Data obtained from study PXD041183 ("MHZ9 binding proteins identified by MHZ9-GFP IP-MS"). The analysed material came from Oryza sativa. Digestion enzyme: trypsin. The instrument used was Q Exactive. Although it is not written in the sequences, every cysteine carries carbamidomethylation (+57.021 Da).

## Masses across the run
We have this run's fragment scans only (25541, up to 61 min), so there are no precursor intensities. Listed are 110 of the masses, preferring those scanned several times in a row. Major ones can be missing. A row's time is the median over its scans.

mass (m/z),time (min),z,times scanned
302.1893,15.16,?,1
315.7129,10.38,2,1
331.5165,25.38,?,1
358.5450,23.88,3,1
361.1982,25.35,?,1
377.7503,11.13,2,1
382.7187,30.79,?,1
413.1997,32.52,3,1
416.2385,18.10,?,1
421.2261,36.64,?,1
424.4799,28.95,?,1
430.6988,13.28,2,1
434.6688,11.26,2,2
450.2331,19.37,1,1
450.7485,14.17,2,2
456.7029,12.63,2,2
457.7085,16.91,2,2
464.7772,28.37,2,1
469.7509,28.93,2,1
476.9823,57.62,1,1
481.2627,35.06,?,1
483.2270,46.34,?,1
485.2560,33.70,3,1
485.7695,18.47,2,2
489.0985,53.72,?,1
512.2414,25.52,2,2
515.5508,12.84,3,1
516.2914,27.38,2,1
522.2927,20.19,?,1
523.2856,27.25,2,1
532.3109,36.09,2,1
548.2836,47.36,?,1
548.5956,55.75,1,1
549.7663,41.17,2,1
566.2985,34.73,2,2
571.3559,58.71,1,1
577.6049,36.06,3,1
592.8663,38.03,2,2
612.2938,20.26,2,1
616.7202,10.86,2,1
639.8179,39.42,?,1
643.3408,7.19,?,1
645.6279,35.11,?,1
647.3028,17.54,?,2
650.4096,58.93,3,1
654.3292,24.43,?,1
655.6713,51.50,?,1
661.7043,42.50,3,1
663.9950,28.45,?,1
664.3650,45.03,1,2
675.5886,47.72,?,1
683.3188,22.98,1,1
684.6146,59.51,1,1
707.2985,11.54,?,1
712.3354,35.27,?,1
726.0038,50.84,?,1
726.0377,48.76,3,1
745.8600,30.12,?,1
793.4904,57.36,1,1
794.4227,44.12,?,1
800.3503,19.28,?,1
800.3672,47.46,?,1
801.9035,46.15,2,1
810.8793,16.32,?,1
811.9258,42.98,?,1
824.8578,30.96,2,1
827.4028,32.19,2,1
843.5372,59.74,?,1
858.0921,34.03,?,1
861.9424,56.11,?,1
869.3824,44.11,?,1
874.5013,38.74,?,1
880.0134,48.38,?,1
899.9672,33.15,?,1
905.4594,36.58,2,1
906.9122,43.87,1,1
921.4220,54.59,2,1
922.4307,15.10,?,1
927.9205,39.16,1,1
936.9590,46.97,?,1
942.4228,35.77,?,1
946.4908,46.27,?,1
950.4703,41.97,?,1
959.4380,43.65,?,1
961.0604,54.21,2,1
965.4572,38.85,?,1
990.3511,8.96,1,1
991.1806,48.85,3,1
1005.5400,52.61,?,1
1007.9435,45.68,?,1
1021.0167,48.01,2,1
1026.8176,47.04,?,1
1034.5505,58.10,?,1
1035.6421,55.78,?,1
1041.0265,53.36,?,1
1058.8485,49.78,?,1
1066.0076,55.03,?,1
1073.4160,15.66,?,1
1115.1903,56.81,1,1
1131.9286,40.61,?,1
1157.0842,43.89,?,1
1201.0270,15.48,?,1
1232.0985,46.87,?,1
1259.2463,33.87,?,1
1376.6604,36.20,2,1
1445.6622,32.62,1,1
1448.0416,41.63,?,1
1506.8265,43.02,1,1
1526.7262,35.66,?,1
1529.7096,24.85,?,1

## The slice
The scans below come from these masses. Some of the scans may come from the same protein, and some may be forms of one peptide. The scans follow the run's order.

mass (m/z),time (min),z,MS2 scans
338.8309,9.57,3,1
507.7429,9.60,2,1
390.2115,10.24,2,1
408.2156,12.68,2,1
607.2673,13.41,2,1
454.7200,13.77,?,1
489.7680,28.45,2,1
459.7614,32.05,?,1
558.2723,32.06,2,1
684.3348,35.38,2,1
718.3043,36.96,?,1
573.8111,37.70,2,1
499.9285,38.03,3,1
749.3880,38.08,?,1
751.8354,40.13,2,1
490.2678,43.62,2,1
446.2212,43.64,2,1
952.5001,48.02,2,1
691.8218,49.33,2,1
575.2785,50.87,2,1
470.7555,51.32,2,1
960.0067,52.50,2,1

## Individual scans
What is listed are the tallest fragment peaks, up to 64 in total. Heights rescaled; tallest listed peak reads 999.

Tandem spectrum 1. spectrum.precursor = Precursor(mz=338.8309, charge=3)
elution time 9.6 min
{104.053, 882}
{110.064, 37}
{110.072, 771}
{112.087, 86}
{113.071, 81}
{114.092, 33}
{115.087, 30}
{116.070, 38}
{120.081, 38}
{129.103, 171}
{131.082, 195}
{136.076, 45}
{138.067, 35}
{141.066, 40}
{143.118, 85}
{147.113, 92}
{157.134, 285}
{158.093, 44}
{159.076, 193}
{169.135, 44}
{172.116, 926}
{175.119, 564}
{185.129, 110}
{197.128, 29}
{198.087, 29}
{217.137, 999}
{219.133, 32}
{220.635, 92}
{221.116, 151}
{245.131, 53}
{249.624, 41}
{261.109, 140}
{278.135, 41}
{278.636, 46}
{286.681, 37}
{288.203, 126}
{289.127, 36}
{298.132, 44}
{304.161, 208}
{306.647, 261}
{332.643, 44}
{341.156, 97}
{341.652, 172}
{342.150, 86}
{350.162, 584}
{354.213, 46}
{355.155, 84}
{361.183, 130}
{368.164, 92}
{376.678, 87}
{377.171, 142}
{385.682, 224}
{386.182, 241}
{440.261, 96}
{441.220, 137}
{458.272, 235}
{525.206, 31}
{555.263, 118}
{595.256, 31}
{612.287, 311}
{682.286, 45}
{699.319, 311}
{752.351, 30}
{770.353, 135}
Best hit: MIASGNHER - 0.99
From: Purple acid phosphatase (NPP1, Q6ZI95)
Peaks accounted for:
{104.053, 882} <imm(M)>
{110.064, 37} <?>
{110.072, 771} <imm(H)>
{112.087, 86} <imm(R-NH3)>
{113.071, 81} <?>
{114.092, 33} <?>
{115.087, 30} <?>
{116.070, 38} <?>
{120.081, 38} <?>
{129.103, 171} <?>
{131.082, 195} <AS-CO internal>
{136.076, 45} <?>
{138.067, 35} <?>
{141.066, 40} <AS-H2O internal>
{143.118, 85} <?>
{147.113, 92} <?>
{157.134, 285} <IA-CO internal>
{158.093, 44} <y1-NH3>
{159.076, 193} <AS internal>
{169.135, 44} <?>
{172.116, 926} <?>
{175.119, 564} <y1>
{185.129, 110} <IA internal>
{197.128, 29} <?>
{198.087, 29} <?>
{217.137, 999} <a2>
{219.133, 32} <?>
{220.635, 92} <?>
{221.116, 151} <y3++>
{245.131, 53} <b2>
{249.624, 41} <?>
{261.109, 140} <?>
{278.135, 41} <y4++>
{278.636, 46} <?>
{286.681, 37} <?>
{288.203, 126} <?>
{289.127, 36} <?>
{298.132, 44} <y5-NH3++>
{304.161, 208} <y2>
{306.647, 261} <y5++>
{332.643, 44} <?>
{341.156, 97} <y6-H2O++>
{341.652, 172} <y6-NH3++>
{342.150, 86} <?>
{350.162, 584} <y6++>
{354.213, 46} <?>
{355.155, 84} <?>
{361.183, 130} <?>
{368.164, 92} <?>
{376.678, 87} <y7-H2O++>
{377.171, 142} <y7-NH3++>
{385.682, 224} <y7++>
{386.182, 241} <?>
{440.261, 96} <?>
{441.220, 137} <y3>
{458.272, 235} <?>
{525.206, 31} <?>
{555.263, 118} <y4>
{595.256, 31} <y5-NH3>
{612.287, 311} <y5>
{682.286, 45} <y6-NH3>
{699.319, 311} <y6>
{752.351, 30} <y7-H2O>
{770.353, 135} <y7>

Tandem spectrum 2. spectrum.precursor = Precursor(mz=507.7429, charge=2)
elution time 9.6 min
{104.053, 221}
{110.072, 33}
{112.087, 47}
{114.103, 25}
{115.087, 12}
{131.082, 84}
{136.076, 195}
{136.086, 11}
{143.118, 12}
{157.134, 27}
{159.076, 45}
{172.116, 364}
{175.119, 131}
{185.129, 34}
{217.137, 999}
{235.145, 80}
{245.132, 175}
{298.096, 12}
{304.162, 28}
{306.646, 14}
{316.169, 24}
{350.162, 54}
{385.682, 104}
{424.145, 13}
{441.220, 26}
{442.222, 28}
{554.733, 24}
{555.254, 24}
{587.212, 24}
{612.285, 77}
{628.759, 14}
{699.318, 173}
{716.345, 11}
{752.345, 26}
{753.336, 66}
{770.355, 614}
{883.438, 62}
The same neutral mass as scan 1, in a different charge state and at about the same time. Shared peaks include that scan's y2, y3, y5, y5++, y6, y6++, y7 and y7++.
Best hit: MIASGNHER - 0.99
From: Purple acid phosphatase (NPP1, Q6ZI95)
Peaks accounted for:
{104.053, 221} <imm(M)>
{110.072, 33} <imm(H)>
{112.087, 47} <imm(R-NH3)>
{114.103, 25} <?>
{115.087, 12} <?>
{131.082, 84} <AS-CO internal>
{136.076, 195} <?>
{136.086, 11} <?>
{143.118, 12} <?>
{157.134, 27} <IA-CO internal>
{159.076, 45} <AS internal>
{172.116, 364} <?>
{175.119, 131} <y1>
{185.129, 34} <IA internal>
{217.137, 999} <a2>
{235.145, 80} <?>
{245.132, 175} <b2>
{298.096, 12} <?>
{304.162, 28} <y2>
{306.646, 14} <y5++>
{316.169, 24} <b3>
{350.162, 54} <y6++>
{385.682, 104} <y7++>
{424.145, 13} <?>
{441.220, 26} <y3>
{442.222, 28} <y8++>
{554.733, 24} <?>
{555.254, 24} <?>
{587.212, 24} <?>
{612.285, 77} <y5>
{628.759, 14} <?>
{699.318, 173} <y6>
{716.345, 11} <?>
{752.345, 26} <y7-H2O>
{753.336, 66} <?>
{770.355, 614} <y7>
{883.438, 62} <y8>

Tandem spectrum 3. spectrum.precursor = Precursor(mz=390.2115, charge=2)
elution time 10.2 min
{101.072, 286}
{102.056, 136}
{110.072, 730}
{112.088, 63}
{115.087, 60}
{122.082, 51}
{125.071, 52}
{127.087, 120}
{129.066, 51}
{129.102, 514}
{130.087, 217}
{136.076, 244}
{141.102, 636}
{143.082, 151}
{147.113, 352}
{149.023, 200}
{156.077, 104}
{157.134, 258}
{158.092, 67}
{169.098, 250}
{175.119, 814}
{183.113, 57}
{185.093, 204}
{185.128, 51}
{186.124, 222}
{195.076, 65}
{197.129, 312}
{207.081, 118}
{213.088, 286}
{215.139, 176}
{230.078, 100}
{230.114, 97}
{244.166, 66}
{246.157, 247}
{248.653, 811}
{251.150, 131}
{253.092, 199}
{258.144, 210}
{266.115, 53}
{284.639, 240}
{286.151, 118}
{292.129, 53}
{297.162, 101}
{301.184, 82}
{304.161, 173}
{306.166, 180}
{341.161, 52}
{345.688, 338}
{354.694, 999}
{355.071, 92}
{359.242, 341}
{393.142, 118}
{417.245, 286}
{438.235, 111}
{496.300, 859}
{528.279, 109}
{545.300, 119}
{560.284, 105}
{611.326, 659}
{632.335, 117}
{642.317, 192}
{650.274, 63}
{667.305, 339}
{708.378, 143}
Best hit: APDHLAR - 0.99
From: Probable glutathione S-transferase GSTF2 (GSTF2, O82451)
Peaks accounted for:
{101.072, 286} <?>
{102.056, 136} <?>
{110.072, 730} <imm(H)>
{112.088, 63} <imm(R-NH3)>
{115.087, 60} <?>
{122.082, 51} <?>
{125.071, 52} <?>
{127.087, 120} <?>
{129.066, 51} <?>
{129.102, 514} <?>
{130.087, 217} <?>
{136.076, 244} <?>
{141.102, 636} <a2>
{143.082, 151} <?>
{147.113, 352} <?>
{149.023, 200} <?>
{156.077, 104} <?>
{157.134, 258} <LA-CO internal>
{158.092, 67} <y1-NH3>
{169.098, 250} <b2>
{175.119, 814} <y1>
{183.113, 57} <?>
{185.093, 204} <PD-CO internal>
{185.128, 51} <LA internal>
{186.124, 222} <?>
{195.076, 65} <?>
{197.129, 312} <?>
{207.081, 118} <?>
{213.088, 286} <PD internal>
{215.139, 176} <?>
{230.078, 100} <?>
{230.114, 97} <?>
{244.166, 66} <?>
{246.157, 247} <y2>
{248.653, 811} <y4++>
{251.150, 131} <HL internal>
{253.092, 199} <DH internal>
{258.144, 210} <?>
{266.115, 53} <b3-H2O>
{284.639, 240} <?>
{286.151, 118} <?>
{292.129, 53} <?>
{297.162, 101} <y5-H2O++>
{301.184, 82} <?>
{304.161, 173} <?>
{306.166, 180} <y5++>
{341.161, 52} <?>
{345.688, 338} <y6-H2O++>
{354.694, 999} <y6++>
{355.071, 92} <?>
{359.242, 341} <y3>
{393.142, 118} <?>
{417.245, 286} <?>
{438.235, 111} <?>
{496.300, 859} <y4>
{528.279, 109} <?>
{545.300, 119} <?>
{560.284, 105} <?>
{611.326, 659} <y5>
{632.335, 117} <?>
{642.317, 192} <?>
{650.274, 63} <?>
{667.305, 339} <?>
{708.378, 143} <y6>

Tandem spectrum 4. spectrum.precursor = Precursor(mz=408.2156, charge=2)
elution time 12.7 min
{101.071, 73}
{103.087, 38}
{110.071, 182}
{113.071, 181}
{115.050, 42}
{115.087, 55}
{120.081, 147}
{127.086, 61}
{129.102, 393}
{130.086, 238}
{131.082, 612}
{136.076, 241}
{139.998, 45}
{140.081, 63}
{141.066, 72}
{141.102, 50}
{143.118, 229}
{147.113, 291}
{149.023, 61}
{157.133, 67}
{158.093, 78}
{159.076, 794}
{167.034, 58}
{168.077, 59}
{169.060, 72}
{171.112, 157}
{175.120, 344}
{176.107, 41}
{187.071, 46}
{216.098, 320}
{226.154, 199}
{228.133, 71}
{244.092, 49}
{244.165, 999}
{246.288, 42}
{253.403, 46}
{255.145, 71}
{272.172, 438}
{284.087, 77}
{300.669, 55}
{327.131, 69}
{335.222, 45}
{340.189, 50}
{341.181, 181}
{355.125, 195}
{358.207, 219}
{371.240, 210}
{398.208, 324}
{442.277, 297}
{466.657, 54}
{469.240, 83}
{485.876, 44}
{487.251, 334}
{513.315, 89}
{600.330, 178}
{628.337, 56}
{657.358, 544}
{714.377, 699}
Best hit: TGGLENPK - 0.99
From: Purple acid phosphatase (NPP1, Q6ZI95)
Peaks accounted for:
{101.071, 73} <?>
{103.087, 38} <?>
{110.071, 182} <?>
{113.071, 181} <?>
{115.050, 42} <GG internal>
{115.087, 55} <?>
{120.081, 147} <?>
{127.086, 61} <?>
{129.102, 393} <y1-H2O>
{130.086, 238} <y1-NH3>
{131.082, 612} <a2>
{136.076, 241} <?>
{139.998, 45} <?>
{140.081, 63} <?>
{141.066, 72} <b2-H2O>
{141.102, 50} <?>
{143.118, 229} <GL-CO internal>
{147.113, 291} <y1>
{149.023, 61} <?>
{157.133, 67} <?>
{158.093, 78} <?>
{159.076, 794} <b2>
{167.034, 58} <?>
{168.077, 59} <?>
{169.060, 72} <?>
{171.112, 157} <GL internal>
{175.120, 344} <?>
{176.107, 41} <?>
{187.071, 46} <?>
{216.098, 320} <b3>
{226.154, 199} <y2-H2O>
{228.133, 71} <GGL internal>
{244.092, 49} <EN internal>
{244.165, 999} <y2>
{246.288, 42} <?>
{253.403, 46} <?>
{255.145, 71} <?>
{272.172, 438} <?>
{284.087, 77} <?>
{300.669, 55} <y5++>
{327.131, 69} <?>
{335.222, 45} <?>
{340.189, 50} <?>
{341.181, 181} <y3-NH3>
{355.125, 195} <?>
{358.207, 219} <y3>
{371.240, 210} <?>
{398.208, 324} <?>
{442.277, 297} <?>
{466.657, 54} <?>
{469.240, 83} <y4-H2O>
{485.876, 44} <?>
{487.251, 334} <y4>
{513.315, 89} <?>
{600.330, 178} <y5>
{628.337, 56} <?>
{657.358, 544} <y6>
{714.377, 699} <y7>

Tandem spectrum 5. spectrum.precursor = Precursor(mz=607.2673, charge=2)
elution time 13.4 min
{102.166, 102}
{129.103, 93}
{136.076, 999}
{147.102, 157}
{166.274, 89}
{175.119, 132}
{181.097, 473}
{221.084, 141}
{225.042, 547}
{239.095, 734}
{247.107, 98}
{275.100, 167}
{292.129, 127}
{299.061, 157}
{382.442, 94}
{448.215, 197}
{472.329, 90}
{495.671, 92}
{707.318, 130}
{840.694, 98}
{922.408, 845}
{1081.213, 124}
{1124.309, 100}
Best hit: YQSQCVSGER - 0.85
From: Purple acid phosphatase (NPP1, Q6ZI95)
Peaks accounted for:
{102.166, 102} <?>
{129.103, 93} <?>
{136.076, 999} <imm(Y)>
{147.102, 157} <?>
{166.274, 89} <?>
{175.119, 132} <y1>
{181.097, 473} <?>
{221.084, 141} <?>
{225.042, 547} <?>
{239.095, 734} <?>
{247.107, 98} <?>
{275.100, 167} <b2-NH3>
{292.129, 127} <b2>
{299.061, 157} <?>
{382.442, 94} <?>
{448.215, 197} <y4>
{472.329, 90} <?>
{495.671, 92} <?>
{707.318, 130} <y6>
{840.694, 98} <?>
{922.408, 845} <y8>
{1081.213, 124} <?>
{1124.309, 100} <?>

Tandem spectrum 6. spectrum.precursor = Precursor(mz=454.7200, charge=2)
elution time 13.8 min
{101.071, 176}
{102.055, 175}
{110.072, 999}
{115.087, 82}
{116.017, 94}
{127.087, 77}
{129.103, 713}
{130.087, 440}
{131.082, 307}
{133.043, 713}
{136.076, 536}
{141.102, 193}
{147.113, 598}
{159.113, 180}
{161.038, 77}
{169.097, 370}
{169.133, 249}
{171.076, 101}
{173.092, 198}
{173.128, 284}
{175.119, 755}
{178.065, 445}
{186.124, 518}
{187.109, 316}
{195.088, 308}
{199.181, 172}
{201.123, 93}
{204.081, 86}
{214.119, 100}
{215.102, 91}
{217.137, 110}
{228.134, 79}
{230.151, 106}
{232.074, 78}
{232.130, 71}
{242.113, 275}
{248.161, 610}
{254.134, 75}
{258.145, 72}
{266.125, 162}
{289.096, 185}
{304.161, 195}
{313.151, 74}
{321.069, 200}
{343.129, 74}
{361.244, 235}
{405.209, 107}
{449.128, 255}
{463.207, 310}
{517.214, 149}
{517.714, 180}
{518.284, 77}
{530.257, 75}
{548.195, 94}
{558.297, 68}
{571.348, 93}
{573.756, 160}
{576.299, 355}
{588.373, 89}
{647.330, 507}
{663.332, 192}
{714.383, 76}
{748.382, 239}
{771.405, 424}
Best hit: CCQVITK - 0.98
From: Coatomer subunit gamma-2 (Os07g0201100, Q6Z382)
Peaks accounted for:
{101.071, 176} <imm(Q)>
{102.055, 175} <?>
{110.072, 999} <?>
{115.087, 82} <?>
{116.017, 94} <?>
{127.087, 77} <?>
{129.103, 713} <y1-H2O>
{130.087, 440} <y1-NH3>
{131.082, 307} <?>
{133.043, 713} <a1>
{136.076, 536} <?>
{141.102, 193} <?>
{147.113, 598} <y1>
{159.113, 180} <?>
{161.038, 77} <?>
{169.097, 370} <?>
{169.133, 249} <?>
{171.076, 101} <?>
{173.092, 198} <?>
{173.128, 284} <?>
{175.119, 755} <?>
{178.065, 445} <?>
{186.124, 518} <?>
{187.109, 316} <?>
{195.088, 308} <?>
{199.181, 172} <?>
{201.123, 93} <?>
{204.081, 86} <?>
{214.119, 100} <?>
{215.102, 91} <?>
{217.137, 110} <?>
{228.134, 79} <?>
{230.151, 106} <y2-H2O>
{232.074, 78} <?>
{232.130, 71} <?>
{242.113, 275} <?>
{248.161, 610} <y2>
{254.134, 75} <?>
{258.145, 72} <?>
{266.125, 162} <?>
{289.096, 185} <?>
{304.161, 195} <?>
{313.151, 74} <?>
{321.069, 200} <b2>
{343.129, 74} <?>
{361.244, 235} <y3>
{405.209, 107} <?>
{449.128, 255} <b3>
{463.207, 310} <?>
{517.214, 149} <?>
{517.714, 180} <?>
{518.284, 77} <?>
{530.257, 75} <?>
{548.195, 94} <b4>
{558.297, 68} <?>
{571.348, 93} <y5-NH3>
{573.756, 160} <?>
{576.299, 355} <?>
{588.373, 89} <y5>
{647.330, 507} <?>
{663.332, 192} <?>
{714.383, 76} <?>
{748.382, 239} <?>
{771.405, 424} <?>

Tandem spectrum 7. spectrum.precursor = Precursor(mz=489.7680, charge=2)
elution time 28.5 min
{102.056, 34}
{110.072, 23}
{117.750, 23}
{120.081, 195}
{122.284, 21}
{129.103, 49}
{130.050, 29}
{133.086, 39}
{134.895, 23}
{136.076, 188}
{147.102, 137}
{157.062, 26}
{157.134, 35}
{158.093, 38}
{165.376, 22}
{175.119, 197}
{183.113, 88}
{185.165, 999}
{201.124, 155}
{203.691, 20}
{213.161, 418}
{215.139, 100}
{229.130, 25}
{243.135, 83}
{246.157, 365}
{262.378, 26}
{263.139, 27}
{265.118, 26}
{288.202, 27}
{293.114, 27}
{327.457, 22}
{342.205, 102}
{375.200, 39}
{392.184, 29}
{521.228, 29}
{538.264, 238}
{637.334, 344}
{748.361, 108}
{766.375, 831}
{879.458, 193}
Best hit: VLEVYEAR - 0.99
From: Probable glutathione S-transferase GSTF2 (GSTF2, O82451) (or a close relative)
Peaks accounted for:
{102.056, 34} <imm(E)>
{110.072, 23} <?>
{117.750, 23} <?>
{120.081, 195} <?>
{122.284, 21} <?>
{129.103, 49} <?>
{130.050, 29} <?>
{133.086, 39} <?>
{134.895, 23} <?>
{136.076, 188} <imm(Y)>
{147.102, 137} <?>
{157.062, 26} <?>
{157.134, 35} <?>
{158.093, 38} <y1-NH3>
{165.376, 22} <?>
{175.119, 197} <y1>
{183.113, 88} <?>
{185.165, 999} <a2>
{201.124, 155} <?>
{203.691, 20} <?>
{213.161, 418} <b2>
{215.139, 100} <LE-CO internal>
{229.130, 25} <y2-NH3>
{243.135, 83} <LE internal>
{246.157, 365} <y2>
{262.378, 26} <?>
{263.139, 27} <VY internal>
{265.118, 26} <YE-CO internal>
{288.202, 27} <?>
{293.114, 27} <YE internal>
{327.457, 22} <?>
{342.205, 102} <b3>
{375.200, 39} <y3>
{392.184, 29} <EVY internal>
{521.228, 29} <EVYE internal>
{538.264, 238} <y4>
{637.334, 344} <y5>
{748.361, 108} <y6-H2O>
{766.375, 831} <y6>
{879.458, 193} <y7>

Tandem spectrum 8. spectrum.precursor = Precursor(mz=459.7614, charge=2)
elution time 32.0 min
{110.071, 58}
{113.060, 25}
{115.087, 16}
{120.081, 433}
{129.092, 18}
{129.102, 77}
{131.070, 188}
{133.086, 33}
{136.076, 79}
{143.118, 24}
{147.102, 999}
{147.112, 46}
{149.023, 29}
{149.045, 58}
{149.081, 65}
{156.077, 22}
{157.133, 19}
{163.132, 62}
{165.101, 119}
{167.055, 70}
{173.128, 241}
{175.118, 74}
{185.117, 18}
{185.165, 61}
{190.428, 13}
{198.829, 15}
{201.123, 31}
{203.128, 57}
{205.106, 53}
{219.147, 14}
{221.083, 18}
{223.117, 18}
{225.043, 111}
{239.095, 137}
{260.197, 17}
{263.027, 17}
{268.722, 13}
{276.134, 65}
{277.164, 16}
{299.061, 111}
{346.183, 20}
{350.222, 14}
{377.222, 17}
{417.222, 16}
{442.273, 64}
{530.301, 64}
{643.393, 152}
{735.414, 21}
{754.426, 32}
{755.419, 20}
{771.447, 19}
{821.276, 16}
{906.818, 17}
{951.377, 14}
Best hit: FQLINQR - 0.95
From: Purple acid phosphatase (NPP1, Q6ZI95)
Peaks accounted for:
{110.071, 58} <?>
{113.060, 25} <?>
{115.087, 16} <?>
{120.081, 433} <imm(F)>
{129.092, 18} <?>
{129.102, 77} <?>
{131.070, 188} <?>
{133.086, 33} <?>
{136.076, 79} <?>
{143.118, 24} <?>
{147.102, 999} <?>
{147.112, 46} <?>
{149.023, 29} <?>
{149.045, 58} <?>
{149.081, 65} <?>
{156.077, 22} <?>
{157.133, 19} <?>
{163.132, 62} <?>
{165.101, 119} <?>
{167.055, 70} <?>
{173.128, 241} <?>
{175.118, 74} <y1>
{185.117, 18} <?>
{185.165, 61} <?>
{190.428, 13} <?>
{198.829, 15} <?>
{201.123, 31} <?>
{203.128, 57} <?>
{205.106, 53} <?>
{219.147, 14} <?>
{221.083, 18} <?>
{223.117, 18} <?>
{225.043, 111} <?>
{239.095, 137} <?>
{260.197, 17} <?>
{263.027, 17} <?>
{268.722, 13} <?>
{276.134, 65} <b2>
{277.164, 16} <?>
{299.061, 111} <?>
{346.183, 20} <?>
{350.222, 14} <?>
{377.222, 17} <?>
{417.222, 16} <y3>
{442.273, 64} <?>
{530.301, 64} <y4>
{643.393, 152} <y5>
{735.414, 21} <?>
{754.426, 32} <y6-NH3>
{755.419, 20} <?>
{771.447, 19} <y6>
{821.276, 16} <?>
{906.818, 17} <?>
{951.377, 14} <?>

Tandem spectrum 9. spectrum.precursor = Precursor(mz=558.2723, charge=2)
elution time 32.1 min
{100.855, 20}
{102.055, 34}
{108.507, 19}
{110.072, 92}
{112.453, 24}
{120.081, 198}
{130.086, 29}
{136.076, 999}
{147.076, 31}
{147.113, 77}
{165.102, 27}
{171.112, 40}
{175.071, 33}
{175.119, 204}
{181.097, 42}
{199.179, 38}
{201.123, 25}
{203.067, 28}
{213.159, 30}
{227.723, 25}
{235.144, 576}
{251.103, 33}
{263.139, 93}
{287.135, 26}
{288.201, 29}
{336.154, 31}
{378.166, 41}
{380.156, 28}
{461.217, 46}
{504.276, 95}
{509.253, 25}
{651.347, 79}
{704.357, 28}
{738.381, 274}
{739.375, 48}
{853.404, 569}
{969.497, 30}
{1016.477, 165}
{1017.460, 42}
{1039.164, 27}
Best hit: VYDSFTVER - 0.99
From: Purple acid phosphatase (NPP1, Q6ZI95)
Peaks accounted for:
{100.855, 20} <?>
{102.055, 34} <imm(E)>
{108.507, 19} <?>
{110.072, 92} <?>
{112.453, 24} <?>
{120.081, 198} <imm(F)>
{130.086, 29} <?>
{136.076, 999} <imm(Y)>
{147.076, 31} <?>
{147.113, 77} <?>
{165.102, 27} <?>
{171.112, 40} <?>
{175.071, 33} <DS-CO internal>
{175.119, 204} <y1>
{181.097, 42} <?>
{199.179, 38} <?>
{201.123, 25} <TV internal>
{203.067, 28} <DS internal>
{213.159, 30} <?>
{227.723, 25} <?>
{235.144, 576} <a2>
{251.103, 33} <?>
{263.139, 93} <b2>
{287.135, 26} <y2-NH3>
{288.201, 29} <?>
{336.154, 31} <SFT internal>
{378.166, 41} <b3>
{380.156, 28} <?>
{461.217, 46} <?>
{504.276, 95} <y4>
{509.253, 25} <?>
{651.347, 79} <y5>
{704.357, 28} <?>
{738.381, 274} <y6>
{739.375, 48} <?>
{853.404, 569} <y7>
{969.497, 30} <?>
{1016.477, 165} <y8>
{1017.460, 42} <?>
{1039.164, 27} <?>

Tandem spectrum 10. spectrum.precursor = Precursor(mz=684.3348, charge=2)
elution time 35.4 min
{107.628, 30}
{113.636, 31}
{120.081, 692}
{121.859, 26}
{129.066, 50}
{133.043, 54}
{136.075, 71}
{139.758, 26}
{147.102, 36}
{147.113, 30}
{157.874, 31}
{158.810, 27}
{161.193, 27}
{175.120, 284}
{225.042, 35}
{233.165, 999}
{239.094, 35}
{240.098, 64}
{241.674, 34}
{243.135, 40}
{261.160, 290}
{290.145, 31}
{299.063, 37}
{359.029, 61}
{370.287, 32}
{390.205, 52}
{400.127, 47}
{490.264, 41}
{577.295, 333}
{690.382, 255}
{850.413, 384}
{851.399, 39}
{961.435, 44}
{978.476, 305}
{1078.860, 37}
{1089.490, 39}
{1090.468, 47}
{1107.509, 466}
Best hit: FIEQCLSTVDR - 0.99
From: Purple acid phosphatase (NPP1, Q6ZI95)
Peaks accounted for:
{107.628, 30} <?>
{113.636, 31} <?>
{120.081, 692} <imm(F)>
{121.859, 26} <?>
{129.066, 50} <?>
{133.043, 54} <imm(C(cam))>
{136.075, 71} <?>
{139.758, 26} <?>
{147.102, 36} <?>
{147.113, 30} <?>
{157.874, 31} <?>
{158.810, 27} <?>
{161.193, 27} <?>
{175.120, 284} <y1>
{225.042, 35} <?>
{233.165, 999} <a2>
{239.094, 35} <?>
{240.098, 64} <?>
{241.674, 34} <?>
{243.135, 40} <IE internal>
{261.160, 290} <b2>
{290.145, 31} <y2>
{299.063, 37} <?>
{359.029, 61} <?>
{370.287, 32} <?>
{390.205, 52} <b3>
{400.127, 47} <?>
{490.264, 41} <y4>
{577.295, 333} <y5>
{690.382, 255} <y6>
{850.413, 384} <y7>
{851.399, 39} <?>
{961.435, 44} <b8-H2O>
{978.476, 305} <y8>
{1078.860, 37} <?>
{1089.490, 39} <y9-H2O>
{1090.468, 47} <?>
{1107.509, 466} <y9>

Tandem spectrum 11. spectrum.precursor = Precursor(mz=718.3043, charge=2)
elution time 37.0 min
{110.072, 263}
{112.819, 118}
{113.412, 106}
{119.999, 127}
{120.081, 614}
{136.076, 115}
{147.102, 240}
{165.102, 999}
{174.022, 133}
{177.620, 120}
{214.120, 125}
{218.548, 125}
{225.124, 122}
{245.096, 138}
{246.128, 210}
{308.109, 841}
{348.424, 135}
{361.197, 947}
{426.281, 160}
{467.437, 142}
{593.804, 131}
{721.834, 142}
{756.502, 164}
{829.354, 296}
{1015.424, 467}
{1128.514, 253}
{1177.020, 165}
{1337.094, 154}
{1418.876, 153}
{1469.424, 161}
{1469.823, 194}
Best hit: FCIADSEHDWR - 0.90
From: Purple acid phosphatase (NPP1, Q6ZI95)
Peaks accounted for:
{110.072, 263} <imm(H)>
{112.819, 118} <?>
{113.412, 106} <?>
{119.999, 127} <?>
{120.081, 614} <imm(F)>
{136.076, 115} <?>
{147.102, 240} <?>
{165.102, 999} <?>
{174.022, 133} <?>
{177.620, 120} <?>
{214.120, 125} <?>
{218.548, 125} <?>
{225.124, 122} <?>
{245.096, 138} <?>
{246.128, 210} <?>
{308.109, 841} <b2>
{348.424, 135} <?>
{361.197, 947} <y2>
{426.281, 160} <?>
{467.437, 142} <?>
{593.804, 131} <?>
{721.834, 142} <?>
{756.502, 164} <?>
{829.354, 296} <y6>
{1015.424, 467} <y8>
{1128.514, 253} <y9>
{1177.020, 165} <?>
{1337.094, 154} <?>
{1418.876, 153} <?>
{1469.424, 161} <?>
{1469.823, 194} <?>

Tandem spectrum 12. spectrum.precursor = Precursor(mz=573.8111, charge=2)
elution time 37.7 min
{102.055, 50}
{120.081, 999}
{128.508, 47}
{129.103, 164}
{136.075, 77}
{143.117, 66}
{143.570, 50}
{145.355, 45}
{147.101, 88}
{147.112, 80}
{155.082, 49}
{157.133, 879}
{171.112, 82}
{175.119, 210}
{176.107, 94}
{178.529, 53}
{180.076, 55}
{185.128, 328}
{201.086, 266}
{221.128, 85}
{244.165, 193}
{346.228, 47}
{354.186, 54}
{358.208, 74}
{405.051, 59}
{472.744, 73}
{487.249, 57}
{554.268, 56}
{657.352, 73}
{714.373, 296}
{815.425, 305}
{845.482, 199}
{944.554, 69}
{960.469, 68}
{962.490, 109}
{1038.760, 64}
Compared with scan 4, the neutral mass is about 331.19 Da heavier. Recurring here: scan 4's y1, y2, y3, y4, y6 and y7.
Best hit: ALFTGGLENPK - 0.99
From: Purple acid phosphatase (NPP1, Q6ZI95)
Peaks accounted for:
{102.055, 50} <imm(E)>
{120.081, 999} <imm(F)>
{128.508, 47} <?>
{129.103, 164} <y1-H2O>
{136.075, 77} <?>
{143.117, 66} <GL-CO internal>
{143.570, 50} <?>
{145.355, 45} <?>
{147.101, 88} <?>
{147.112, 80} <y1>
{155.082, 49} <?>
{157.133, 879} <a2>
{171.112, 82} <GL internal>
{175.119, 210} <?>
{176.107, 94} <?>
{178.529, 53} <?>
{180.076, 55} <?>
{185.128, 328} <b2>
{201.086, 266} <?>
{221.128, 85} <?>
{244.165, 193} <y2>
{346.228, 47} <?>
{354.186, 54} <?>
{358.208, 74} <y3>
{405.051, 59} <?>
{472.744, 73} <y9-H2O++>
{487.249, 57} <y4>
{554.268, 56} <?>
{657.352, 73} <y6>
{714.373, 296} <y7>
{815.425, 305} <y8>
{845.482, 199} <?>
{944.554, 69} <?>
{960.469, 68} <?>
{962.490, 109} <y9>
{1038.760, 64} <?>

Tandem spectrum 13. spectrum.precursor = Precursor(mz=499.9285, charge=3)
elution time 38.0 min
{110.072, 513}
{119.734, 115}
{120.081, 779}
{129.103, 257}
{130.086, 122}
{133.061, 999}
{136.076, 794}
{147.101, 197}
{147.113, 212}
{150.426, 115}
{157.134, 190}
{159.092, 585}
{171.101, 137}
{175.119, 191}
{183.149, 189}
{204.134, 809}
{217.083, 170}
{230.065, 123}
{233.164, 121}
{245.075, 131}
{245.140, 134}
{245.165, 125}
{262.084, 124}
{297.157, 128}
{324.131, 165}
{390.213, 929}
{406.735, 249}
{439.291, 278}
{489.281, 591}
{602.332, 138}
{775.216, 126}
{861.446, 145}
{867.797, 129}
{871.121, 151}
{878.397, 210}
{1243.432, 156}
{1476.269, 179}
Best hit: IGHELSDGSIVWGK - 0.90
From: Purple acid phosphatase (NPP1, Q6ZI95)
Peaks accounted for:
{110.072, 513} <imm(H)>
{119.734, 115} <?>
{120.081, 779} <?>
{129.103, 257} <y1-H2O>
{130.086, 122} <y1-NH3>
{133.061, 999} <?>
{136.076, 794} <?>
{147.101, 197} <?>
{147.113, 212} <y1>
{150.426, 115} <?>
{157.134, 190} <?>
{159.092, 585} <imm(W)>
{171.101, 137} <?>
{175.119, 191} <?>
{183.149, 189} <?>
{204.134, 809} <y2>
{217.083, 170} <?>
{230.065, 123} <?>
{233.164, 121} <?>
{245.075, 131} <?>
{245.140, 134} <?>
{245.165, 125} <?>
{262.084, 124} <?>
{297.157, 128} <?>
{324.131, 165} <GHE internal>
{390.213, 929} <y3>
{406.735, 249} <?>
{439.291, 278} <?>
{489.281, 591} <y4>
{602.332, 138} <?>
{775.216, 126} <?>
{861.446, 145} <y8>
{867.797, 129} <?>
{871.121, 151} <?>
{878.397, 210} <b9-H2O>
{1243.432, 156} <?>
{1476.269, 179} <?>

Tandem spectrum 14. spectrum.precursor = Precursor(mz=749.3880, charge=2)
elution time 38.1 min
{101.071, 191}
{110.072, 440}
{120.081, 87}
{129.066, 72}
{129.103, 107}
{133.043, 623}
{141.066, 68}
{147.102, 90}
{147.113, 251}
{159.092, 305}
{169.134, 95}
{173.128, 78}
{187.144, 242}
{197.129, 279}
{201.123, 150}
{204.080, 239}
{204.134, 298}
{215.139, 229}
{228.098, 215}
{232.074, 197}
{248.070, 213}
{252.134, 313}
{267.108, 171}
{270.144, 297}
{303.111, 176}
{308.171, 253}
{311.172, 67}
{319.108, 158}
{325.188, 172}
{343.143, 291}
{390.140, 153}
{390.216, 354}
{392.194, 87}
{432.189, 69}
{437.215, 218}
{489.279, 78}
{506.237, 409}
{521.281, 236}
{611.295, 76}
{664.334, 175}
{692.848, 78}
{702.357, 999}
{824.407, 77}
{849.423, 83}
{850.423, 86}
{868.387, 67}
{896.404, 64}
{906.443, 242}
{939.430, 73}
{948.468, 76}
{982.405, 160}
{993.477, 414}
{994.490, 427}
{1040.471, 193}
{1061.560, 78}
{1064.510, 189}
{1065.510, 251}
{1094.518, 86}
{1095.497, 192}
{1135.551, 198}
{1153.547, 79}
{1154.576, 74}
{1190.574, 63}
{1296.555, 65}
The same neutral mass as scan 13, at another charge and at about the same time. Recurring here: scan 13's y1, y2, y3 and y4.
Best hit: IGHELSDGSIVWGK - 0.99
From: Purple acid phosphatase (NPP1, Q6ZI95)
Peaks accounted for:
{101.071, 191} <?>
{110.072, 440} <imm(H)>
{120.081, 87} <?>
{129.066, 72} <?>
{129.103, 107} <y1-H2O>
{133.043, 623} <?>
{141.066, 68} <?>
{147.102, 90} <?>
{147.113, 251} <y1>
{159.092, 305} <imm(W)>
{169.134, 95} <?>
{173.128, 78} <?>
{187.144, 242} <?>
{197.129, 279} <?>
{201.123, 150} <?>
{204.080, 239} <?>
{204.134, 298} <y2>
{215.139, 229} <?>
{228.098, 215} <?>
{232.074, 197} <?>
{248.070, 213} <?>
{252.134, 313} <?>
{267.108, 171} <?>
{270.144, 297} <?>
{303.111, 176} <?>
{308.171, 253} <b3>
{311.172, 67} <?>
{319.108, 158} <?>
{325.188, 172} <?>
{343.143, 291} <?>
{390.140, 153} <?>
{390.216, 354} <y3>
{392.194, 87} <?>
{432.189, 69} <?>
{437.215, 218} <b4>
{489.279, 78} <y4>
{506.237, 409} <?>
{521.281, 236} <?>
{611.295, 76} <?>
{664.334, 175} <y12++>
{692.848, 78} <y13++>
{702.357, 999} <?>
{824.407, 77} <?>
{849.423, 83} <?>
{850.423, 86} <?>
{868.387, 67} <?>
{896.404, 64} <b9>
{906.443, 242} <?>
{939.430, 73} <?>
{948.468, 76} <y9>
{982.405, 160} <?>
{993.477, 414} <?>
{994.490, 427} <?>
{1040.471, 193} <?>
{1061.560, 78} <y10>
{1064.510, 189} <?>
{1065.510, 251} <?>
{1094.518, 86} <?>
{1095.497, 192} <?>
{1135.551, 198} <?>
{1153.547, 79} <?>
{1154.576, 74} <?>
{1190.574, 63} <?>
{1296.555, 65} <?>

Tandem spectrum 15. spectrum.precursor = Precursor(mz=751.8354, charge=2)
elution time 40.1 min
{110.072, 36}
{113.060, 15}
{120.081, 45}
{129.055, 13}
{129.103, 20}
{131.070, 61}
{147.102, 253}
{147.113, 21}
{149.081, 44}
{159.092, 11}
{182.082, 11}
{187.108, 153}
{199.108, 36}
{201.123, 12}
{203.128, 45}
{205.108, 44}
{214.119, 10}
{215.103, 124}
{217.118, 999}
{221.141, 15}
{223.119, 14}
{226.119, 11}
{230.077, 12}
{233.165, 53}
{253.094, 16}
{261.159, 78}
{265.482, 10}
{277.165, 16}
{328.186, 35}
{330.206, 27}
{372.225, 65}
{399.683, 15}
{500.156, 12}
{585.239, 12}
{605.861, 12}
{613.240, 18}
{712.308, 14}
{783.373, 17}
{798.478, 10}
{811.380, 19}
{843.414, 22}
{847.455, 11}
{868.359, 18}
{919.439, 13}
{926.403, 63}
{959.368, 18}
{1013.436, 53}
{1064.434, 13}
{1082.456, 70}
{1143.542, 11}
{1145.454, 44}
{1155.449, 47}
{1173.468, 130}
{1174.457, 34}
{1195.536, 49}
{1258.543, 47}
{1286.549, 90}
Best hit: DVLSCVHDSCLPT - 0.98
From: Purple acid phosphatase (NPP1, Q6ZI95)
Peaks accounted for:
{110.072, 36} <imm(H)>
{113.060, 15} <?>
{120.081, 45} <?>
{129.055, 13} <?>
{129.103, 20} <?>
{131.070, 61} <?>
{147.102, 253} <?>
{147.113, 21} <?>
{149.081, 44} <?>
{159.092, 11} <?>
{182.082, 11} <?>
{187.108, 153} <a2>
{199.108, 36} <y2-H2O>
{201.123, 12} <LS internal>
{203.128, 45} <?>
{205.108, 44} <?>
{214.119, 10} <?>
{215.103, 124} <b2>
{217.118, 999} <y2>
{221.141, 15} <?>
{223.119, 14} <?>
{226.119, 11} <?>
{230.077, 12} <?>
{233.165, 53} <?>
{253.094, 16} <HD internal>
{261.159, 78} <?>
{265.482, 10} <?>
{277.165, 16} <?>
{328.186, 35} <b3>
{330.206, 27} <y3>
{372.225, 65} <?>
{399.683, 15} <?>
{500.156, 12} <HDSC internal>
{585.239, 12} <?>
{605.861, 12} <?>
{613.240, 18} <?>
{712.308, 14} <?>
{783.373, 17} <?>
{798.478, 10} <?>
{811.380, 19} <b7>
{843.414, 22} <?>
{847.455, 11} <?>
{868.359, 18} <?>
{919.439, 13} <?>
{926.403, 63} <b8>
{959.368, 18} <?>
{1013.436, 53} <b9>
{1064.434, 13} <?>
{1082.456, 70} <?>
{1143.542, 11} <?>
{1145.454, 44} <?>
{1155.449, 47} <b10-H2O>
{1173.468, 130} <b10>
{1174.457, 34} <?>
{1195.536, 49} <?>
{1258.543, 47} <?>
{1286.549, 90} <b11>

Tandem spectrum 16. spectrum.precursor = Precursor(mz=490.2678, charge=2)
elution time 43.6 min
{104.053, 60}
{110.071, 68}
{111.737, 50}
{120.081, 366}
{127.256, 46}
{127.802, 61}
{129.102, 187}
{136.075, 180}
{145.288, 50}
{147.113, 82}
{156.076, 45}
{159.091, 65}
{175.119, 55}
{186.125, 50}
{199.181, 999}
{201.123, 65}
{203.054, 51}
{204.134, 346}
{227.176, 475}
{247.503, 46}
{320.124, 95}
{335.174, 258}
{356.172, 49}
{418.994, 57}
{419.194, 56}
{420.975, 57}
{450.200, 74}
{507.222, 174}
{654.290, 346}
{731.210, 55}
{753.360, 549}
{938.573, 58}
Best hit: IIVFGDMGK - 0.99
From: Purple acid phosphatase (NPP1, Q6ZI95)
Peaks accounted for:
{104.053, 60} <imm(M)>
{110.071, 68} <?>
{111.737, 50} <?>
{120.081, 366} <imm(F)>
{127.256, 46} <?>
{127.802, 61} <?>
{129.102, 187} <y1-H2O>
{136.075, 180} <?>
{145.288, 50} <?>
{147.113, 82} <y1>
{156.076, 45} <?>
{159.091, 65} <?>
{175.119, 55} <?>
{186.125, 50} <y2-H2O>
{199.181, 999} <a2>
{201.123, 65} <?>
{203.054, 51} <?>
{204.134, 346} <y2>
{227.176, 475} <b2>
{247.503, 46} <?>
{320.124, 95} <FGD internal>
{335.174, 258} <y3>
{356.172, 49} <?>
{418.994, 57} <?>
{419.194, 56} <VFGD internal>
{420.975, 57} <?>
{450.200, 74} <y4>
{507.222, 174} <y5>
{654.290, 346} <y6>
{731.210, 55} <?>
{753.360, 549} <y7>
{938.573, 58} <?>

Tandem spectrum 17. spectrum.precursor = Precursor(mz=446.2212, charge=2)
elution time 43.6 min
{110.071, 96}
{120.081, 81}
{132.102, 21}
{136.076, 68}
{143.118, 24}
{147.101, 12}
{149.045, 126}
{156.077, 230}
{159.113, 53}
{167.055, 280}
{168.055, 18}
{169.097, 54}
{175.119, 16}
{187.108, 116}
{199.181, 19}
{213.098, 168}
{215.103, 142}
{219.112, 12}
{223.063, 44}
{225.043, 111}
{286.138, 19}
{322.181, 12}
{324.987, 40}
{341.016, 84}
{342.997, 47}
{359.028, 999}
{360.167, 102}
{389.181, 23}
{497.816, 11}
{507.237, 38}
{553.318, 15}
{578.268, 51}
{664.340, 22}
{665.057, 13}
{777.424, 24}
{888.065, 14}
Best hit: VDVAFFGH - 0.99
From: Purple acid phosphatase (NPP1, Q6ZI95)
Peaks accounted for:
{110.071, 96} <imm(H)>
{120.081, 81} <imm(F)>
{132.102, 21} <?>
{136.076, 68} <?>
{143.118, 24} <?>
{147.101, 12} <?>
{149.045, 126} <?>
{156.077, 230} <y1>
{159.113, 53} <?>
{167.055, 280} <?>
{168.055, 18} <?>
{169.097, 54} <?>
{175.119, 16} <?>
{187.108, 116} <a2>
{199.181, 19} <?>
{213.098, 168} <y2>
{215.103, 142} <b2>
{219.112, 12} <?>
{223.063, 44} <?>
{225.043, 111} <?>
{286.138, 19} <DVA internal>
{322.181, 12} <?>
{324.987, 40} <?>
{341.016, 84} <?>
{342.997, 47} <?>
{359.028, 999} <?>
{360.167, 102} <y3>
{389.181, 23} <?>
{497.816, 11} <?>
{507.237, 38} <y4>
{553.318, 15} <?>
{578.268, 51} <y5>
{664.340, 22} <?>
{665.057, 13} <?>
{777.424, 24} <?>
{888.065, 14} <?>

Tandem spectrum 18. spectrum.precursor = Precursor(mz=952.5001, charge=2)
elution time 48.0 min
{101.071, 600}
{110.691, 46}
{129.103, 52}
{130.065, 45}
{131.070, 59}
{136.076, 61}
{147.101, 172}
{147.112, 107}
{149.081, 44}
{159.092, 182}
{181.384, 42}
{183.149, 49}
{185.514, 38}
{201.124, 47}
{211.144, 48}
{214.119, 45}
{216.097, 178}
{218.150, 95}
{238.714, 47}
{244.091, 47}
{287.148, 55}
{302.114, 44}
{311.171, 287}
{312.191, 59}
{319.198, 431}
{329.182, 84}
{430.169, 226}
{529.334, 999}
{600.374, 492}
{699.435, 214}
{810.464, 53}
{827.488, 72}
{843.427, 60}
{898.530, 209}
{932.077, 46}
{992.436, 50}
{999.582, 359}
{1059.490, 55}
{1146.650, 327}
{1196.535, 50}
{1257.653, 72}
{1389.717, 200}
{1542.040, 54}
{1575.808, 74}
Best hit: ISQWDQFTAQVAPITAK - 0.99
From: Purple acid phosphatase (NPP1, Q6ZI95)
Peaks accounted for:
{101.071, 600} <imm(Q)>
{110.691, 46} <?>
{129.103, 52} <y1-H2O>
{130.065, 45} <?>
{131.070, 59} <?>
{136.076, 61} <?>
{147.101, 172} <?>
{147.112, 107} <y1>
{149.081, 44} <?>
{159.092, 182} <imm(W)>
{181.384, 42} <?>
{183.149, 49} <PI-CO internal>
{185.514, 38} <?>
{201.124, 47} <b2>
{211.144, 48} <PI internal>
{214.119, 45} <?>
{216.097, 178} <SQ internal>
{218.150, 95} <y2>
{238.714, 47} <?>
{244.091, 47} <DQ internal>
{287.148, 55} <?>
{302.114, 44} <WD internal>
{311.171, 287} <b3-H2O>
{312.191, 59} <PIT internal>
{319.198, 431} <y3>
{329.182, 84} <b3>
{430.169, 226} <QWD internal>
{529.334, 999} <y5>
{600.374, 492} <y6>
{699.435, 214} <y7>
{810.464, 53} <y8-NH3>
{827.488, 72} <y8>
{843.427, 60} <y15-H2O++>
{898.530, 209} <y9>
{932.077, 46} <?>
{992.436, 50} <?>
{999.582, 359} <y10>
{1059.490, 55} <b9-H2O>
{1146.650, 327} <y11>
{1196.535, 50} <?>
{1257.653, 72} <?>
{1389.717, 200} <y13>
{1542.040, 54} <?>
{1575.808, 74} <y14>

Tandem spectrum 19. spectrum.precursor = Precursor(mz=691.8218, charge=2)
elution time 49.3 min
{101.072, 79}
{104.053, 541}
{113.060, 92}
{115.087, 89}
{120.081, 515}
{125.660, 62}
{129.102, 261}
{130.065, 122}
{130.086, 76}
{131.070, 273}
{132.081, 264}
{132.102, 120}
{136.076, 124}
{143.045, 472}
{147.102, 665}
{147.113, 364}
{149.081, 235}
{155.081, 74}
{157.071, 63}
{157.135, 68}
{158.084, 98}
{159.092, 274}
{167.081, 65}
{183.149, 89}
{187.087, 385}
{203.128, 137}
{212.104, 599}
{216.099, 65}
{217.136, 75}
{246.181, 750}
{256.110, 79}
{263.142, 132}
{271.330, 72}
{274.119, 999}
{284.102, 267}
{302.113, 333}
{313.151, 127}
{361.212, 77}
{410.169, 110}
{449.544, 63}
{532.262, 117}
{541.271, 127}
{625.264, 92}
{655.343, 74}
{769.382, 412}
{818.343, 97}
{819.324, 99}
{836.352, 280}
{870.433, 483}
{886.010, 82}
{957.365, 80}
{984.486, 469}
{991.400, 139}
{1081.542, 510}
Best hit: DWPNTGGFFDVK - 0.99
From: Purple acid phosphatase (NPP1, Q6ZI95)
Peaks accounted for:
{101.072, 79} <?>
{104.053, 541} <?>
{113.060, 92} <?>
{115.087, 89} <?>
{120.081, 515} <imm(F)>
{125.660, 62} <?>
{129.102, 261} <y1-H2O>
{130.065, 122} <?>
{130.086, 76} <y1-NH3>
{131.070, 273} <?>
{132.081, 264} <?>
{132.102, 120} <?>
{136.076, 124} <?>
{143.045, 472} <?>
{147.102, 665} <?>
{147.113, 364} <y1>
{149.081, 235} <?>
{155.081, 74} <?>
{157.071, 63} <?>
{157.135, 68} <?>
{158.084, 98} <?>
{159.092, 274} <imm(W)>
{167.081, 65} <?>
{183.149, 89} <?>
{187.087, 385} <?>
{203.128, 137} <?>
{212.104, 599} <PN internal>
{216.099, 65} <NT internal>
{217.136, 75} <?>
{246.181, 750} <y2>
{256.110, 79} <?>
{263.142, 132} <?>
{271.330, 72} <?>
{274.119, 999} <a2>
{284.102, 267} <b2-H2O>
{302.113, 333} <b2>
{313.151, 127} <PNT internal>
{361.212, 77} <y3>
{410.169, 110} <FFD internal>
{449.544, 63} <?>
{532.262, 117} <y10-H2O++>
{541.271, 127} <y10++>
{625.264, 92} <?>
{655.343, 74} <y5>
{769.382, 412} <y7>
{818.343, 97} <?>
{819.324, 99} <?>
{836.352, 280} <?>
{870.433, 483} <y8>
{886.010, 82} <?>
{957.365, 80} <?>
{984.486, 469} <y9>
{991.400, 139} <?>
{1081.542, 510} <y10>

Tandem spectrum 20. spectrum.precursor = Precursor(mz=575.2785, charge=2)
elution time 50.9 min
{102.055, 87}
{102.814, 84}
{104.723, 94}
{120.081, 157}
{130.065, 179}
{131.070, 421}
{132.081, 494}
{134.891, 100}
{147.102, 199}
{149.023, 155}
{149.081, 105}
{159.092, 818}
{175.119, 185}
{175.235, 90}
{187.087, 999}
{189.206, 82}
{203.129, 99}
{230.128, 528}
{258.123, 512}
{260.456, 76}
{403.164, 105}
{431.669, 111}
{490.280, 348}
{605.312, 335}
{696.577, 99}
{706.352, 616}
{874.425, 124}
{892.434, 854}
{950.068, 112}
Best hit: AWWTDLMAR - 0.99
From: Probable glutathione S-transferase GSTF2 (GSTF2, O82451)
Peaks accounted for:
{102.055, 87} <?>
{102.814, 84} <?>
{104.723, 94} <?>
{120.081, 157} <?>
{130.065, 179} <?>
{131.070, 421} <?>
{132.081, 494} <?>
{134.891, 100} <?>
{147.102, 199} <?>
{149.023, 155} <?>
{149.081, 105} <?>
{159.092, 818} <imm(W)>
{175.119, 185} <y1>
{175.235, 90} <?>
{187.087, 999} <?>
{189.206, 82} <?>
{203.129, 99} <?>
{230.128, 528} <a2>
{258.123, 512} <b2>
{260.456, 76} <?>
{403.164, 105} <?>
{431.669, 111} <?>
{490.280, 348} <y4>
{605.312, 335} <y5>
{696.577, 99} <?>
{706.352, 616} <y6>
{874.425, 124} <y7-H2O>
{892.434, 854} <y7>
{950.068, 112} <?>

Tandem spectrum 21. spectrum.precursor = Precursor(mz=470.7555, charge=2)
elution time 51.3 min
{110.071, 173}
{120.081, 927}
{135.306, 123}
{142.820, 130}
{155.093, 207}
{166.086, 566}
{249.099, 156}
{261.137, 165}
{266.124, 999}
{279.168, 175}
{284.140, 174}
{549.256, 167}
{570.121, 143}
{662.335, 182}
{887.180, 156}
Best hit: HQPWLIF - 0.98
From: Purple acid phosphatase (NPP1, Q6ZI95)
Peaks accounted for:
{110.071, 173} <imm(H)>
{120.081, 927} <imm(F)>
{135.306, 123} <?>
{142.820, 130} <?>
{155.093, 207} <?>
{166.086, 566} <y1>
{249.099, 156} <b2-NH3>
{261.137, 165} <?>
{266.124, 999} <b2>
{279.168, 175} <y2>
{284.140, 174} <PW internal>
{549.256, 167} <b4>
{570.121, 143} <?>
{662.335, 182} <b5>
{887.180, 156} <?>

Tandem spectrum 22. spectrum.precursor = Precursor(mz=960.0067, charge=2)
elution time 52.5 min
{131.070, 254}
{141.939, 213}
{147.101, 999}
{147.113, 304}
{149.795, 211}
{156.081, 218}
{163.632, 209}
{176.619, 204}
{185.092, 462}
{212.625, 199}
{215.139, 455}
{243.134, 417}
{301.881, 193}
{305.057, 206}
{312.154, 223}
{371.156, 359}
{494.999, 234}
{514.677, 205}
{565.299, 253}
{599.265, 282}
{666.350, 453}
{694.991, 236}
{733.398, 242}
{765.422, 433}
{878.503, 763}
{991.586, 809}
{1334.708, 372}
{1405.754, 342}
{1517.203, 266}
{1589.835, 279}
Best hit: ELSPSADEVIIVTSSLMK - 0.99
From: Coatomer subunit gamma-2 (Os07g0201100, Q6Z382)
Peaks accounted for:
{131.070, 254} <?>
{141.939, 213} <?>
{147.101, 999} <?>
{147.113, 304} <y1>
{149.795, 211} <?>
{156.081, 218} <?>
{163.632, 209} <?>
{176.619, 204} <?>
{185.092, 462} <SP internal>
{212.625, 199} <?>
{215.139, 455} <a2>
{243.134, 417} <b2>
{301.881, 193} <?>
{305.057, 206} <?>
{312.154, 223} <b3-H2O>
{371.156, 359} <PSAD internal>
{494.999, 234} <?>
{514.677, 205} <?>
{565.299, 253} <y5>
{599.265, 282} <PSADEV internal>
{666.350, 453} <y6>
{694.991, 236} <?>
{733.398, 242} <?>
{765.422, 433} <y7>
{878.503, 763} <y8>
{991.586, 809} <y9>
{1334.708, 372} <y12>
{1405.754, 342} <y13>
{1517.203, 266} <?>
{1589.835, 279} <y15>

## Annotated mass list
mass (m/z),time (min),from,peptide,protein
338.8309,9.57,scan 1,MIASGNHER,NPP1
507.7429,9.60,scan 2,MIASGNHER,NPP1
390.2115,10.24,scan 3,APDHLAR,GSTF2
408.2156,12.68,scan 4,TGGLENPK,NPP1
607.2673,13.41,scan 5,YQSQCVSGER,NPP1
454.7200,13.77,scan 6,CCQVITK,Os07g0201100
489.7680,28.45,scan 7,VLEVYEAR,GSTF2 (or a close relative)
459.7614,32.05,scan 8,FQLINQR,NPP1
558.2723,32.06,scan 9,VYDSFTVER,NPP1
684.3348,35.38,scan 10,FIEQCLSTVDR,NPP1
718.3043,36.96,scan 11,FCIADSEHDWR,NPP1
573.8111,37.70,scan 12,ALFTGGLENPK,NPP1
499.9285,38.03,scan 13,IGHELSDGSIVWGK,NPP1
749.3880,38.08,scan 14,IGHELSDGSIVWGK,NPP1
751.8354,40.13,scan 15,DVLSCVHDSCLPT,NPP1
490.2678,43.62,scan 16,IIVFGDMGK,NPP1
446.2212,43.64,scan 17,VDVAFFGH,NPP1
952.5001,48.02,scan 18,ISQWDQFTAQVAPITAK,NPP1
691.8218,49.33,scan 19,DWPNTGGFFDVK,NPP1
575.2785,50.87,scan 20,AWWTDLMAR,GSTF2
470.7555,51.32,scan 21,HQPWLIF,NPP1
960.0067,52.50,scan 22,ELSPSADEVIIVTSSLMK,Os07g0201100

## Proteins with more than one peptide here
- Scans 1, 2, 4, 5, 8, 9, 10, 11, 12, 13, 14, 15, 16, 17, 18, 19 and 21: 15 peptides of Purple acid phosphatase (NPP1, Q6ZI95). These scans cover residues 139-145, 151-161, 269-282, 300-308, 354-370, 374-394, 429-439, 447-457, 459-465, 503-510, 521-530, 595-603 and 607-619 of its 623 residues.
- Scans 3, 7 and 20: 3 peptides of Probable glutathione S-transferase GSTF2 (GSTF2, O82451). These scans cover residues 43-49, 143-150 and 193-201 of its 215 residues. 1 of the peptides could also come from a close relative.
- Scans 6 and 22: 2 peptides of Coatomer subunit gamma-2 (Os07g0201100, Q6Z382). These scans cover residues 47-53 and 97-114 of its 889 residues.